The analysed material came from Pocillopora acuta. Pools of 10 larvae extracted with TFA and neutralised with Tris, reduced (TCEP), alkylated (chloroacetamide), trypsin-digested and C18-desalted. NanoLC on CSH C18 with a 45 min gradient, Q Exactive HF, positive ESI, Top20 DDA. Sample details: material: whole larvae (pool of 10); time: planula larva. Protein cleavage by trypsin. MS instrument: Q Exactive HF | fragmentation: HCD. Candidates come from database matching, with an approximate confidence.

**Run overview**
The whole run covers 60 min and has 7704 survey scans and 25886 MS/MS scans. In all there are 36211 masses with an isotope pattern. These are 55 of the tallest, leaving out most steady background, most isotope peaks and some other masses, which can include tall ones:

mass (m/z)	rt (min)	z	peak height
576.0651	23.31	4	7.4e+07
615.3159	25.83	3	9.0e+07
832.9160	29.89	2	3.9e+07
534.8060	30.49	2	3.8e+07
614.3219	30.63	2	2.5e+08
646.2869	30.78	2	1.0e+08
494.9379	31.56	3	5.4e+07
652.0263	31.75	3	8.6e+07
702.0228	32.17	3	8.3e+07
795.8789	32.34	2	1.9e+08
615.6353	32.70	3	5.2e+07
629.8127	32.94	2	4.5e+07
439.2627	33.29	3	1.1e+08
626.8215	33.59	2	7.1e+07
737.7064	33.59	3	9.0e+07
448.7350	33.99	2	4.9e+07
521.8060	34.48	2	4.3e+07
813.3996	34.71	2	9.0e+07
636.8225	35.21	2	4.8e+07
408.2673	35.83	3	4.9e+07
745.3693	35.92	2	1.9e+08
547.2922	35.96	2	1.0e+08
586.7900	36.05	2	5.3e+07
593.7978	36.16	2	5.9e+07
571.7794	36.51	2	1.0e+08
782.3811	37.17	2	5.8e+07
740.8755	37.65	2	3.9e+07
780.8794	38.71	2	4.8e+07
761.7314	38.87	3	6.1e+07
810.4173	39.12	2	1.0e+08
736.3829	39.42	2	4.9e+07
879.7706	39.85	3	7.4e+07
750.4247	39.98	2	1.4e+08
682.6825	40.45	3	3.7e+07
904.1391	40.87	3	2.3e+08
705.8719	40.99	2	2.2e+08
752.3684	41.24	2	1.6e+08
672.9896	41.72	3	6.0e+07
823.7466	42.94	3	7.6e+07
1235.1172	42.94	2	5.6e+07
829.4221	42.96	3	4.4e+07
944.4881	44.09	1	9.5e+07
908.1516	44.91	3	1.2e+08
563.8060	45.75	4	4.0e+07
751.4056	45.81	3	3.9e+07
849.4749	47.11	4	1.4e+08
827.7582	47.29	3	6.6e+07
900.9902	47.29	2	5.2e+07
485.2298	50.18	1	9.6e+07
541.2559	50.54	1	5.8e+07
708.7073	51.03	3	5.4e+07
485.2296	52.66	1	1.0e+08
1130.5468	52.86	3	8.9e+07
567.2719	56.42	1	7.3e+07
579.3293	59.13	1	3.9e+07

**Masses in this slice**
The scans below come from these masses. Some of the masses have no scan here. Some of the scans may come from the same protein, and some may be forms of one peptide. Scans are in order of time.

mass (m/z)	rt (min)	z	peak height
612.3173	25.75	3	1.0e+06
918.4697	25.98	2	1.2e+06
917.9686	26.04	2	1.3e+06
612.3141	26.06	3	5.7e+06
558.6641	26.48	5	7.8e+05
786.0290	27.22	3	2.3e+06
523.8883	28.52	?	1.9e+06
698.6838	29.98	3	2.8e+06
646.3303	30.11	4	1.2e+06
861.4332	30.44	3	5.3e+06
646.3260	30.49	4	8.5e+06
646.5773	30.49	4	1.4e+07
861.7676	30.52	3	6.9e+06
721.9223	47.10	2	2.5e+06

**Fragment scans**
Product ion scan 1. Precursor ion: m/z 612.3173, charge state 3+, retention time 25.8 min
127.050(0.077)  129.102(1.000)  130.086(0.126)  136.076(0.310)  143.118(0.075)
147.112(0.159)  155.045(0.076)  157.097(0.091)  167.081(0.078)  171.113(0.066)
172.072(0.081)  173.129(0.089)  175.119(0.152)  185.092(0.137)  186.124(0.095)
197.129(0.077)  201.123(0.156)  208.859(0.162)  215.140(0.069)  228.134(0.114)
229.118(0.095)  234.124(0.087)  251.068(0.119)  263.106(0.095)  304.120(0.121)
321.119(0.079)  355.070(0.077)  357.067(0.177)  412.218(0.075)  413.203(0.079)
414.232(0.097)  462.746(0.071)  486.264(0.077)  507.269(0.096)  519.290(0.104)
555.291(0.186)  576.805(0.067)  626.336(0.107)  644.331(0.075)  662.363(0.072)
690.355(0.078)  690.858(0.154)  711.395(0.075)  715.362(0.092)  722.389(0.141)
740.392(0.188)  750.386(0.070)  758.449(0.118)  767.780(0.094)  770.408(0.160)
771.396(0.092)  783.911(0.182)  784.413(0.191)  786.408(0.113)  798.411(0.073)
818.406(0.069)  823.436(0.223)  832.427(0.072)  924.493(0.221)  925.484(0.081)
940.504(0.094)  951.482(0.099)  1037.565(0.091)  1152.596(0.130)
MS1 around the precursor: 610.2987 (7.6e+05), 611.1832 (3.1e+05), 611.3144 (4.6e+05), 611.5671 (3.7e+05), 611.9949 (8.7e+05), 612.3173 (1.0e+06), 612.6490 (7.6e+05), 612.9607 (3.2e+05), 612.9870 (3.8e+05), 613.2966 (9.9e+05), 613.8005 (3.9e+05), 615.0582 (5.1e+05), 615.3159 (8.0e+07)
Best hit: GNPSVEVDITTSKGQFR
Chance of being right: 99%
Other candidates: nothing close
Assignments:
823.436: y7
924.493: y8
784.413: y14(2+)+i
740.392: y13(2+)
555.291: y15(3+)
783.911: y14(2+)
690.858: y12(2+)
175.119: y1
722.389: y6
1152.596: y10
626.336: y11(2+)
519.290: y9(2+)
507.269: y4
1037.565: y9
172.072: b2
413.203: internal PSVE
155.045: b2-NH3
412.218: y7(2+)
832.427: y15(2+)
462.746: y8(2+)
576.805: y10(2+)

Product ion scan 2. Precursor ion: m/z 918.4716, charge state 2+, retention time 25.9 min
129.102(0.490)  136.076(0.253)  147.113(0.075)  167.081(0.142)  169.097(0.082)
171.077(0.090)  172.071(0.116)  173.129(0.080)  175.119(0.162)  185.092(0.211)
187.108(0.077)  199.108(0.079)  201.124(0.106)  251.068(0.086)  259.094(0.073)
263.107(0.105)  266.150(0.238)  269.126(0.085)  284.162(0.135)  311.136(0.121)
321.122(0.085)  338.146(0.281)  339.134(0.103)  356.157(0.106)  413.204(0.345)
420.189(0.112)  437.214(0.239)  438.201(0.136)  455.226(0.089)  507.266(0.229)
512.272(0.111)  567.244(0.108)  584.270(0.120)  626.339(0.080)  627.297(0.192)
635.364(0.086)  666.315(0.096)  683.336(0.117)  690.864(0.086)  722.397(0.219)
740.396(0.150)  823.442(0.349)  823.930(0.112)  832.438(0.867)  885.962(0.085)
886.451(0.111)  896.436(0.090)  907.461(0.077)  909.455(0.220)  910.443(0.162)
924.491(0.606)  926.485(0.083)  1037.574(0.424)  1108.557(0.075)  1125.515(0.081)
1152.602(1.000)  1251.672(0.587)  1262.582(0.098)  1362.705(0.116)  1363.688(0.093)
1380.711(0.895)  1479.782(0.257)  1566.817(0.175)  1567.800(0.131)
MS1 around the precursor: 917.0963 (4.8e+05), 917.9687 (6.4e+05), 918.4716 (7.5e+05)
Best hit: GNPSVEVDITTSKGQFR via the M+1 peak
Chance of being right: 99%
Other candidates: nothing close
Assignments:
1152.602: y10
1380.711: y12
832.438: y15(2+)
924.491: y8
1251.672: y11
1037.574: y9
823.442: y7
413.204: internal PSVE
338.146: b4-H2O
1479.782: y13
437.214: b5-H2O
266.150: internal PSV-H2O
507.266: y4
909.455: precursor-NH3(2+)
722.397: y6
185.092: internal PS
627.297: internal PSVEVD
1566.817: y14
175.119: y1
740.396: y13(2+)
167.081: internal PS-H2O
438.201: b5-NH3
284.162: internal PSV
584.270: b6
683.336: b7
172.071: b2
1362.705: y12-H2O
823.930: y15-NH3(2+)
512.272: internal PSVEV
567.244: b6-NH3
356.157: b4
339.134: b4-NH3
666.315: b7-NH3
1363.688: y12-NH3
455.226: b5
690.864: y12(2+)
635.364: y5
269.126: b3
169.097: internal SV-H2O
626.339: y11(2+)
187.108: internal SV
907.461: y8-NH3

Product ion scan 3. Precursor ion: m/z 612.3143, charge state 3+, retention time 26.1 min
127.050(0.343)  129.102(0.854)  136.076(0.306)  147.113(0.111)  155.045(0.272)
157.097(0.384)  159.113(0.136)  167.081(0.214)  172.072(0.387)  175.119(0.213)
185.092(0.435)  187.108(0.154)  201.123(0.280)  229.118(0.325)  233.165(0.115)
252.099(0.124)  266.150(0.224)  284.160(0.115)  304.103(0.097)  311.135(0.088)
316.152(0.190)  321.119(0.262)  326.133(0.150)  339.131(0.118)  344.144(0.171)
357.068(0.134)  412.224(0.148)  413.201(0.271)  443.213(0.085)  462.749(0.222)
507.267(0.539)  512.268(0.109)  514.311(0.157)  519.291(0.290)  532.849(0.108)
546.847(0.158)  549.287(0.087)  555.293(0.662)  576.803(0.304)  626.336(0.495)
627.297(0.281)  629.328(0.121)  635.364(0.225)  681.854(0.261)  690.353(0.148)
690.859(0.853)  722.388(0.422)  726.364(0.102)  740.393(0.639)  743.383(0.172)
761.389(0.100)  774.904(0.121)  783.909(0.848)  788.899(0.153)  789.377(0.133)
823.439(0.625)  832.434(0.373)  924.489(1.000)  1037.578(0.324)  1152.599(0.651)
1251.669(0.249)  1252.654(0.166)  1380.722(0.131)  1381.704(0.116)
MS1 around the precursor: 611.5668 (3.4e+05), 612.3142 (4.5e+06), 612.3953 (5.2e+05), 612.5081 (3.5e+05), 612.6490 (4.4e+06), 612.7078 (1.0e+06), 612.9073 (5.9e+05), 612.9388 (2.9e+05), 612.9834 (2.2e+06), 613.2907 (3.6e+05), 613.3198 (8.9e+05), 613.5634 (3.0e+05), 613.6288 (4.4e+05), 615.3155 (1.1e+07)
The same precursor as scan 1 and at about the same time. The peaks in common include scan 1's y10, y10(2+), y11(2+), y12(2+), y13(2+), y14(2+), y15(2+) and y15(3+).
Best hit: GNPSVEVDITTSKGQFR
Chance of being right: 99%
Other candidates: nothing close
Assignments:
924.489: y8
690.859: y12(2+)
783.909: y14(2+)
555.293: y15(3+)
1152.599: y10
740.393: y13(2+)
823.439: y7
507.267: y4
626.336: y11(2+)
185.092: internal PS
722.388: y6
172.072: b2
157.097: internal PS-CO
832.434: y15(2+)
229.118: internal VE
1037.578: y9
576.803: y10(2+)
519.291: y9(2+)
627.297: internal PSVEVD
201.123: internal VE-CO
155.045: b2-NH3
413.201: internal PSVE
681.854: y12-H2O(2+)
1251.669: y11
635.364: y5
266.150: internal PSV-H2O
462.749: y8(2+)
167.081: internal PS-H2O
175.119: y1
316.152: internal SVE
344.144: internal EVD
187.108: internal SV
326.133: internal EVD-H2O
412.224: y7(2+)
159.113: internal SV-CO
1380.722: y12
252.099: b3-NH3
774.904: y14-H2O(2+)
339.131: b4-NH3
284.160: internal PSV
512.268: internal PSVEV
443.213: internal VEVD

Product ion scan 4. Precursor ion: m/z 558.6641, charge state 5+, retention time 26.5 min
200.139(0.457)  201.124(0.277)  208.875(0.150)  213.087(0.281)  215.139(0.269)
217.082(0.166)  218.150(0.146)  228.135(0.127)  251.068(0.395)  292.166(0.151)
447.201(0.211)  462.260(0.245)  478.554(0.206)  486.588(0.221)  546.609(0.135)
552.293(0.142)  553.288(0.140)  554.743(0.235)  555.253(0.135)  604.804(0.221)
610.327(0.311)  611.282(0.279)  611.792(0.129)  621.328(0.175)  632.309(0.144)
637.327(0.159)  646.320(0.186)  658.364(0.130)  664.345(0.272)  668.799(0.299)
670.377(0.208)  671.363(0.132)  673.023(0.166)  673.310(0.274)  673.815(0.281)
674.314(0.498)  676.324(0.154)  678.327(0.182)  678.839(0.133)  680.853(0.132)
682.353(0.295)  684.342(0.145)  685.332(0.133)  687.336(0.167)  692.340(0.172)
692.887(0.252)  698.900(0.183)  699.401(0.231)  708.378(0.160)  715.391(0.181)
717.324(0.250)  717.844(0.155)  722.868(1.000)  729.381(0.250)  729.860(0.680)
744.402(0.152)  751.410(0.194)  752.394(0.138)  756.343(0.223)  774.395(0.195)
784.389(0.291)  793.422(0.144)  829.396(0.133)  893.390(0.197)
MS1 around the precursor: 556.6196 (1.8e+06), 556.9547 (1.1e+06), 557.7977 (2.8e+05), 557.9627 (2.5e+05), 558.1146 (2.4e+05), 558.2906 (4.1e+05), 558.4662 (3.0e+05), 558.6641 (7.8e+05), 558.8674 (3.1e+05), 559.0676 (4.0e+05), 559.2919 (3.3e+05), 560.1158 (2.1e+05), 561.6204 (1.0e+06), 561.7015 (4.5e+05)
Best hit: AAYKTFPAKDDFPDLSQHNNYM(ox)AK via the M+1 peak
Chance of being right: 90%
Other candidates: nothing close
Assignments:
674.314: internal PAKDDF
200.139: y2-H2O
668.799: y11(2+)
682.353: b6
784.389: b14(2+)
611.282: y10(2+)
201.124: y2-NH3
664.345: b6-H2O
717.324: y12(2+)
554.743: y9(2+)
756.343: y6
604.804: b11(2+)
447.201: y7(2+)
478.554: y12(3+)
893.390: y7
678.327: b12(2+)
717.844: b13-H2O(2+)
218.150: y2
829.396: y7-CH4SO

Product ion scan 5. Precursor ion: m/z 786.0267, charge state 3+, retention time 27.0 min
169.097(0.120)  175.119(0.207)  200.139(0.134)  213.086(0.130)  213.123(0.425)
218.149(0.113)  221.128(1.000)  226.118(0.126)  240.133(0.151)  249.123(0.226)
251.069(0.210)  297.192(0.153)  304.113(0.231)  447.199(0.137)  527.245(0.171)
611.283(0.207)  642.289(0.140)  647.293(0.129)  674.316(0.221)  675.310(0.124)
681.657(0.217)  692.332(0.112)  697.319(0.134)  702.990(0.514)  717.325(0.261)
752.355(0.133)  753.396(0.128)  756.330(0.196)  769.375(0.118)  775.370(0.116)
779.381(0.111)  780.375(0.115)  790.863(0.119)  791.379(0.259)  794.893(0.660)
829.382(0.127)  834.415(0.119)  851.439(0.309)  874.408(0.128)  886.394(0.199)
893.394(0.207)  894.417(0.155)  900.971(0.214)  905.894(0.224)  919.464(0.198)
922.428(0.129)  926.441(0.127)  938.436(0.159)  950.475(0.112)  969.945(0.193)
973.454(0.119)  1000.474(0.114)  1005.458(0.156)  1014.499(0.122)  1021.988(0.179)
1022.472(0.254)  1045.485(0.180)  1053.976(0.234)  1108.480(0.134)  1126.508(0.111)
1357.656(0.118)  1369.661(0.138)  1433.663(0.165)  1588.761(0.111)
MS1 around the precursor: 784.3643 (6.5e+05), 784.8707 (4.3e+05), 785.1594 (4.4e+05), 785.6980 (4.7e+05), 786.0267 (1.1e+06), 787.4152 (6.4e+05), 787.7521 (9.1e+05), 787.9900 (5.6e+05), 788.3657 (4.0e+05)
Best hit: TFPAKDDFPDLSQHNNYM(ox)AK via the M+1 peak
Chance of being right: 99%
Other candidates: nothing close
Assignments:
221.128: a2
702.990: y18(3+)
717.325: y12(2+)
791.379: b14-H2O(2+)
1053.976: y18(2+)
249.123: b2
905.894: y15(2+)
674.316: internal PAKDDF
893.394: y7
611.283: y10(2+)
756.330: y6
969.945: y16(2+)
1045.485: y18-NH3(2+)
527.245: internal PAKDD
1433.663: y12
1005.458: y17(2+)
297.192: internal PAK
642.289: y5
447.199: y7(2+)
200.139: y2-H2O
1108.480: y9
922.428: b8
973.454: y17-CH4SO(2+)
790.863: y13(2+)
775.370: b7
218.149: y2
692.332: y6-CH4SO

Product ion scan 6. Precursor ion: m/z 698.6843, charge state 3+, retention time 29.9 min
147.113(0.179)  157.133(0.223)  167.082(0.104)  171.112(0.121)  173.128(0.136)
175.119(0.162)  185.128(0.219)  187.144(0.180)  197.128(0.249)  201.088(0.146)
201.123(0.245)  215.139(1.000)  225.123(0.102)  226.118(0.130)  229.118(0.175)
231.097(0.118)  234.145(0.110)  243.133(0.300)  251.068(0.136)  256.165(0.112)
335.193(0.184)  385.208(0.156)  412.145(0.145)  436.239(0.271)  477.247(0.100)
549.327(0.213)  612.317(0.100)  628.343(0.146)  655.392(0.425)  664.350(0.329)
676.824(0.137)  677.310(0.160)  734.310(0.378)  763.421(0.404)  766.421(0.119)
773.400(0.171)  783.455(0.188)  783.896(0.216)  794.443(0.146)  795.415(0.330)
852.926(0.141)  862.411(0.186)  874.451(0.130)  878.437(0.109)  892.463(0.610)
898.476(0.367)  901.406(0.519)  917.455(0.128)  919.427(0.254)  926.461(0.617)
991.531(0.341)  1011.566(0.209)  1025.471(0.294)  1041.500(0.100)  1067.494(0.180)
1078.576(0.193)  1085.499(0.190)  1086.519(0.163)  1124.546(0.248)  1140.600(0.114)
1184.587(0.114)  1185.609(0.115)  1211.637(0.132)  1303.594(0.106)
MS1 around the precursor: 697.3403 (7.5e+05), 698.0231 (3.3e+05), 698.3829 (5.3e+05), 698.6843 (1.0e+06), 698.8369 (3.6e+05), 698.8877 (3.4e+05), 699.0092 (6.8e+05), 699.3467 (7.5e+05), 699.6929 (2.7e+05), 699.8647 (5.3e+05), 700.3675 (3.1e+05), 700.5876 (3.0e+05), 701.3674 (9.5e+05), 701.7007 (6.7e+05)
Best hit: EIFDSRGNPSVEVDITTSK
Chance of being right: 99%
Other candidates: nothing close
Assignments:
215.139: a2
926.461: y17(2+)
892.463: y8
901.406: b8-H2O
763.421: y7
991.531: y9
795.415: y15(2+)
664.350: y6
243.133: b2
436.239: y4
919.427: b8
201.123: internal VE-CO
549.327: y5
1078.576: y10
1085.499: b10-H2O
335.193: y3
147.113: y1
229.118: internal VE
852.926: y16(2+)
874.451: y8-H2O
917.455: y17-H2O(2+)
234.145: y2
225.123: b2-H2O

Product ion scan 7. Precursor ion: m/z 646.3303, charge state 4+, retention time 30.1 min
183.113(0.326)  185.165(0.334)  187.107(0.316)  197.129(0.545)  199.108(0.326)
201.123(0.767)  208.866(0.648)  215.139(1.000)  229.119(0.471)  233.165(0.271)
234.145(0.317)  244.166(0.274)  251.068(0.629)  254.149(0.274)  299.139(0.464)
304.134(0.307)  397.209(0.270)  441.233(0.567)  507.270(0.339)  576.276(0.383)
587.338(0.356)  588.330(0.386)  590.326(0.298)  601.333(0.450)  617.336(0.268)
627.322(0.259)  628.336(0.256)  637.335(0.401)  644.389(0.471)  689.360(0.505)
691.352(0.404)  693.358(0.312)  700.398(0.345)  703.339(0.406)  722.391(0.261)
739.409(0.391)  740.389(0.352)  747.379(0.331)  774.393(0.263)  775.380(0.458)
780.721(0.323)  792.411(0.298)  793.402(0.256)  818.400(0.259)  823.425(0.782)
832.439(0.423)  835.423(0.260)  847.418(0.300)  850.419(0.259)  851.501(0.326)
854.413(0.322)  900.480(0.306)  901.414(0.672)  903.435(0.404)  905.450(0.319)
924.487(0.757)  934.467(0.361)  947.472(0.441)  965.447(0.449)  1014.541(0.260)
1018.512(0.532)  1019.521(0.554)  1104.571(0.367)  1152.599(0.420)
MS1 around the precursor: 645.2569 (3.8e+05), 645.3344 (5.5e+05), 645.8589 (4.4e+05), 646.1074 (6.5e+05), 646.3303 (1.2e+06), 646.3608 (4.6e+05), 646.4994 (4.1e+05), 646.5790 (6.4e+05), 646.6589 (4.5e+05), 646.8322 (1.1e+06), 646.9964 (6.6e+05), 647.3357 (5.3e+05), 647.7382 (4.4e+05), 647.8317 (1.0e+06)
Compared with scan 6, this peptide measures about 488.26 Da heavier. Moved by the same mass: that scan's y2 to 722.391 (y6 here), y4 to 924.487 (y8 here), y6 to 1152.599 (y10 here).
Best hit: EIFDSRGNPSVEVDITTSKGQFR
Chance of being right: 90%
Other candidates: nothing close
Assignments:
215.139: a2
823.425: y15-H2O(2+)
924.487: y8
901.414: b8-H2O
832.439: y15(2+)
1152.599: y10
740.389: y13(2+)
507.270: y4
780.721: y21(3+)
693.358: y19(3+)
617.336: y11-H2O(2+)
722.391: y6

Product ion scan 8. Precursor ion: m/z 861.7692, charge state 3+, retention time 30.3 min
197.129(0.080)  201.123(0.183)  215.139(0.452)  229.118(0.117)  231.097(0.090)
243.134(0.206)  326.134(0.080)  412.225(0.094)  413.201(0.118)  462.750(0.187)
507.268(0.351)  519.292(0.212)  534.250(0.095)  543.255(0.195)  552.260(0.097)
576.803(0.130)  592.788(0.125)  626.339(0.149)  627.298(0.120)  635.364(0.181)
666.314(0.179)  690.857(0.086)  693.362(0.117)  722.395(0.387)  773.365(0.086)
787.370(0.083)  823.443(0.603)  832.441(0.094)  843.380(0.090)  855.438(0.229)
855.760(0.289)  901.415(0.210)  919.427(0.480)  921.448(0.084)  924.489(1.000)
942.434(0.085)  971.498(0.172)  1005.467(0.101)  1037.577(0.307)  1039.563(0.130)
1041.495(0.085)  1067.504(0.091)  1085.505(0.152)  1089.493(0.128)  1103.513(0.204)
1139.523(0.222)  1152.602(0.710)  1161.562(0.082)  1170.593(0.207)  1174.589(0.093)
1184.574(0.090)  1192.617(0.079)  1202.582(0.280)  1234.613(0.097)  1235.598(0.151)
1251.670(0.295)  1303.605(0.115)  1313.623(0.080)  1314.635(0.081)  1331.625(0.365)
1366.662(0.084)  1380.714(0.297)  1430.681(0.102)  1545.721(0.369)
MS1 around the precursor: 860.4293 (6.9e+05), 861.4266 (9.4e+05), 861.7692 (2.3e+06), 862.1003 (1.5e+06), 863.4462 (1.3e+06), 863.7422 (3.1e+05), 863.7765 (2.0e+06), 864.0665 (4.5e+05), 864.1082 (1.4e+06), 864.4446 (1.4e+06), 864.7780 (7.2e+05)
Best hit: EIFDSRGNPSVEVDITTSKGQFR via the M+1 peak
Chance of being right: 99%
Other candidates: nothing close
Assignments:
924.489: y8
1152.602: y10
823.443: y7
919.427: b8
215.139: a2
722.395: y6
1545.721: b14
1331.625: b12
507.268: y4
1037.577: y9
1380.714: y12
1251.670: y11
855.760: precursor-NH3(3+)
1202.582: b11
855.438: precursor-H2O(3+)
519.292: y9(2+)
901.415: b8-H2O
1170.593: y21(2+)
243.134: b2
1103.513: b10
543.255: b10-H2O(2+)
462.750: y8(2+)
201.123: internal VE-CO
635.364: y5
666.314: b12(2+)
1085.505: b10-H2O
626.339: y11(2+)
576.803: y10(2+)
592.788: b11-H2O(2+)
627.298: internal PSVEVD
413.201: internal PSVE
229.118: internal VE
1430.681: b13
552.260: b10(2+)
412.225: y7(2+)
832.441: y15(2+)
1174.589: a11
1184.574: b11-H2O
690.857: y12(2+)
773.365: b14(2+)
787.370: b7-H2O
1314.635: b12-H2O+i
1313.623: b12-H2O

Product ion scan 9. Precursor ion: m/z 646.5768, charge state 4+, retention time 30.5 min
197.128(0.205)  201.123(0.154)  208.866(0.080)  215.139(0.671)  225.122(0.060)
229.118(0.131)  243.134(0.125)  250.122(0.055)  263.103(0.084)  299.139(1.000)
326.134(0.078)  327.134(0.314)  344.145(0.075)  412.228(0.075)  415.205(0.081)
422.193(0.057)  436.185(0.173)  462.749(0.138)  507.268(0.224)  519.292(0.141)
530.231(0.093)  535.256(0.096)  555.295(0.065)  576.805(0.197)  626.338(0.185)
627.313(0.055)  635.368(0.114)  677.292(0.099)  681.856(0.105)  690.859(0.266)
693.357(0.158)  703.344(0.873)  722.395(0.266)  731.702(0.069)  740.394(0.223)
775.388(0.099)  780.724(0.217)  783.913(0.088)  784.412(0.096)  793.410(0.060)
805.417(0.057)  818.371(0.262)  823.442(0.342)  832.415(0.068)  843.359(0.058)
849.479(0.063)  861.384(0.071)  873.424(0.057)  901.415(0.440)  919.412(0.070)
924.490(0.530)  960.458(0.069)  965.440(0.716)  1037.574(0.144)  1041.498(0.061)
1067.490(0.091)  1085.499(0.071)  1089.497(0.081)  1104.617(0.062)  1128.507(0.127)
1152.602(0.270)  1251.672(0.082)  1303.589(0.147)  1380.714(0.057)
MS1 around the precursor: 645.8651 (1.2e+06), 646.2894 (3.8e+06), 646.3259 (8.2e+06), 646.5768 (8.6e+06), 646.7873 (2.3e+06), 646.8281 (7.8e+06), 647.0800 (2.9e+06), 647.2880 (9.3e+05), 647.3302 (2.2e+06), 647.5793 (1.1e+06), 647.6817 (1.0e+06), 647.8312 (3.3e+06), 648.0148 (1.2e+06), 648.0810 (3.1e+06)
Best hit: EIFDSRGNPSVEVDITTSKGQFR via the M+1 peak
Chance of being right: 99%
Other candidates: nothing close
Assignments:
215.139: a2
924.490: y8
901.415: b8-H2O
823.442: y7
1152.602: y10
690.859: y12(2+)
722.395: y6
507.268: y4
740.394: y13(2+)
780.724: y21(3+)
576.805: y10(2+)
626.338: y11(2+)
693.357: y19(3+)
201.123: internal VE-CO
1037.574: y9
519.292: y9(2+)
462.749: y8(2+)
229.118: internal VE
243.134: b2
635.368: y5
681.856: y12-H2O(2+)
784.412: y14(2+)+i
783.913: y14(2+)
263.103: internal FD
1251.672: y11
415.205: internal SRGN
326.134: internal EVD-H2O
412.228: y7(2+)
344.145: internal EVD
1085.499: b10-H2O
731.702: y20(3+)
555.295: y15(3+)
225.122: b2-H2O
1380.714: y12

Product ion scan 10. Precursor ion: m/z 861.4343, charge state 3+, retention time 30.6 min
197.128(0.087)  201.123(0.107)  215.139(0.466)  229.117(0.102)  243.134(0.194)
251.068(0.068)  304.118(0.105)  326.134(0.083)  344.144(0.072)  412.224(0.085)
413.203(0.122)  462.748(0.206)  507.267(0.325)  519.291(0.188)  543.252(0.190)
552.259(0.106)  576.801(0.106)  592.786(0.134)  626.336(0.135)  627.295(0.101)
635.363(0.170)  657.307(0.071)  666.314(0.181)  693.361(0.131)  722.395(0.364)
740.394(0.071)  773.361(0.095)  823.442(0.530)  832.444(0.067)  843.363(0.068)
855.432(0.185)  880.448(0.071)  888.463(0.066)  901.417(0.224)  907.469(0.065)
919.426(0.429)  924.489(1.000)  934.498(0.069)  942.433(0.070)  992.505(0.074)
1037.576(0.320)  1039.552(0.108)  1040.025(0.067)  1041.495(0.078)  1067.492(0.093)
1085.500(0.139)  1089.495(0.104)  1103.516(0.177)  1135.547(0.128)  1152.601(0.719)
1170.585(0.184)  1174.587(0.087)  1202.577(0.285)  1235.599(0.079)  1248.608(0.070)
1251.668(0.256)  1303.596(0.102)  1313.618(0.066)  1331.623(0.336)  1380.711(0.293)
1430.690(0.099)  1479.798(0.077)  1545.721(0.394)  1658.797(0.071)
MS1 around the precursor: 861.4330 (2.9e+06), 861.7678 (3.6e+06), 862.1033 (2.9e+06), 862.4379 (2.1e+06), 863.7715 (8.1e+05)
The same neutral mass as scan 7, in a different charge state. Recurring here: that scan's y4, y6, y8, y10 and y13(2+).
Best hit: EIFDSRGNPSVEVDITTSKGQFR
Chance of being right: 99%
Other candidates: nothing close
Assignments:
924.489: y8
1152.601: y10
823.442: y7
215.139: a2
919.426: b8
1545.721: b14
722.395: y6
1331.623: b12
507.267: y4
1037.576: y9
1380.711: y12
1202.577: b11
1251.668: y11
901.417: b8-H2O
462.748: y8(2+)
243.134: b2
543.252: b10-H2O(2+)
519.291: y9(2+)
855.432: precursor-H2O(3+)
1170.585: y21(2+)
666.314: b12(2+)
1103.516: b10
635.363: y5
1085.500: b10-H2O
626.336: y11(2+)
592.786: b11-H2O(2+)
413.203: internal PSVE
201.123: internal VE-CO
552.259: b10(2+)
576.801: y10(2+)
229.117: internal VE
627.295: internal PSVEVD
1430.690: b13
773.361: b14(2+)
1174.587: a11
412.224: y7(2+)
326.134: internal EVD-H2O
344.144: internal EVD
740.394: y13(2+)
657.307: b12-H2O(2+)
1658.797: b15
880.448: y16-H2O(2+)
1313.618: b12-H2O
907.469: y8-NH3

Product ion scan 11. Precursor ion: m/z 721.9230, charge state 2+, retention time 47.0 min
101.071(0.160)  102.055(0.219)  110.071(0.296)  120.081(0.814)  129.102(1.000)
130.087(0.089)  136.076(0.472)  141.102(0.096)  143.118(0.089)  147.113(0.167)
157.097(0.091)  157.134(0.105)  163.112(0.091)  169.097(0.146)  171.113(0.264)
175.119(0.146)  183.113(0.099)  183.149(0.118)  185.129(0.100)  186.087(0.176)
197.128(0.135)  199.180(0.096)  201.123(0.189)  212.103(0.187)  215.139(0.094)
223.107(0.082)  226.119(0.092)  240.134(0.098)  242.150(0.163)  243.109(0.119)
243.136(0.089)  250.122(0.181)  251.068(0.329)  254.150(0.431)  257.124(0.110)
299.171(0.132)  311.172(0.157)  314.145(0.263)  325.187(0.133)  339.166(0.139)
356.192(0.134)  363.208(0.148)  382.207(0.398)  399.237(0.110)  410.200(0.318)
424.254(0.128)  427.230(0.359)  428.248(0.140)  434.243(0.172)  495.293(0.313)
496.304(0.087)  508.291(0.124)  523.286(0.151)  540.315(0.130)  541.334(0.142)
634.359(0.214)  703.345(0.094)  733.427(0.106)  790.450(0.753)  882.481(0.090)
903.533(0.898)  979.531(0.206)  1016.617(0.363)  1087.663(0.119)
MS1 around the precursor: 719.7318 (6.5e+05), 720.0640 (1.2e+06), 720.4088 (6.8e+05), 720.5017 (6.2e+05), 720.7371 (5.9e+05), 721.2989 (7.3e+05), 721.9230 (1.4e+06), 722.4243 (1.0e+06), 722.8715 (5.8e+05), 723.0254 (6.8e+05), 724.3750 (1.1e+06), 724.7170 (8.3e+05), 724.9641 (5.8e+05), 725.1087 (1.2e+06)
Best hit: LGANAILGVSLAICK
Chance of being right: 90%
Other candidates: nothing close
Assignments:
129.102: y1-H2O
903.533: y9
790.450: y8
1016.617: y10
427.230: b5
410.200: b5-NH3
171.113: b2
314.145: internal GANA
634.359: y6
250.122: y2
434.243: y4
147.113: y1
242.150: b3
523.286: b6-NH3
363.208: y3
339.166: b4-NH3
356.192: b4
299.171: internal NAI
540.315: b6
1087.663: y11
243.109: internal GAN
257.124: internal ANA
399.237: a5
733.427: y7
130.087: y1-NH3
143.118: a2

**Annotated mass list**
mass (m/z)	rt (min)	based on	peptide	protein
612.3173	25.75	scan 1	GNPSVEVDITTSKGQFR	Enolase (A0AAU9XQJ5)
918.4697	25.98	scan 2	GNPSVEVDITTSKGQFR via the M+1 peak	Enolase (A0AAU9XQJ5)
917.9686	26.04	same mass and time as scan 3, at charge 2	GNPSVEVDITTSKGQFR	Enolase (A0AAU9XQJ5)
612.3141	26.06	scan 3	GNPSVEVDITTSKGQFR	Enolase (A0AAU9XQJ5)
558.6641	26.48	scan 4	AAYKTFPAKDDFPDLSQHNNYM(ox)AK via the M+1 peak	creatine kinase (A0A3M6TTQ9)
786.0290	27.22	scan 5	TFPAKDDFPDLSQHNNYM(ox)AK via the M+1 peak	creatine kinase (A0A3M6TTQ9)
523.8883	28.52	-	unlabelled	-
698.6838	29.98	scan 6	EIFDSRGNPSVEVDITTSK	Enolase (A0AAU9XQJ5)
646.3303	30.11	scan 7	EIFDSRGNPSVEVDITTSKGQFR	Enolase (A0AAU9XQJ5)
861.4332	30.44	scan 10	EIFDSRGNPSVEVDITTSKGQFR	Enolase (A0AAU9XQJ5)
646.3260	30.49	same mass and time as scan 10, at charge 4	EIFDSRGNPSVEVDITTSKGQFR	Enolase (A0AAU9XQJ5)
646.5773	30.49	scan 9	EIFDSRGNPSVEVDITTSKGQFR via the M+1 peak	Enolase (A0AAU9XQJ5)
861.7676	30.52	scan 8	EIFDSRGNPSVEVDITTSKGQFR via the M+1 peak	Enolase (A0AAU9XQJ5)
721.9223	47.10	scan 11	LGANAILGVSLAICK	Enolase (A0AAU9XQJ5)

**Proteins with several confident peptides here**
- Scans 1, 2, 3, 6, 7, 8, 9, 10 and 11: 4 peptides of Enolase (PMEA_00028253, A0AAU9XQJ5, Pocillopora meandrina). These scans cover residues 50-72 and 146-160 of its 474 residues.
- Scans 4 and 5: 2 peptides of creatine kinase (pdam_00009166, A0A3M6TTQ9, Pocillopora damicornis). These scans cover residues 6-29 of its 376 residues.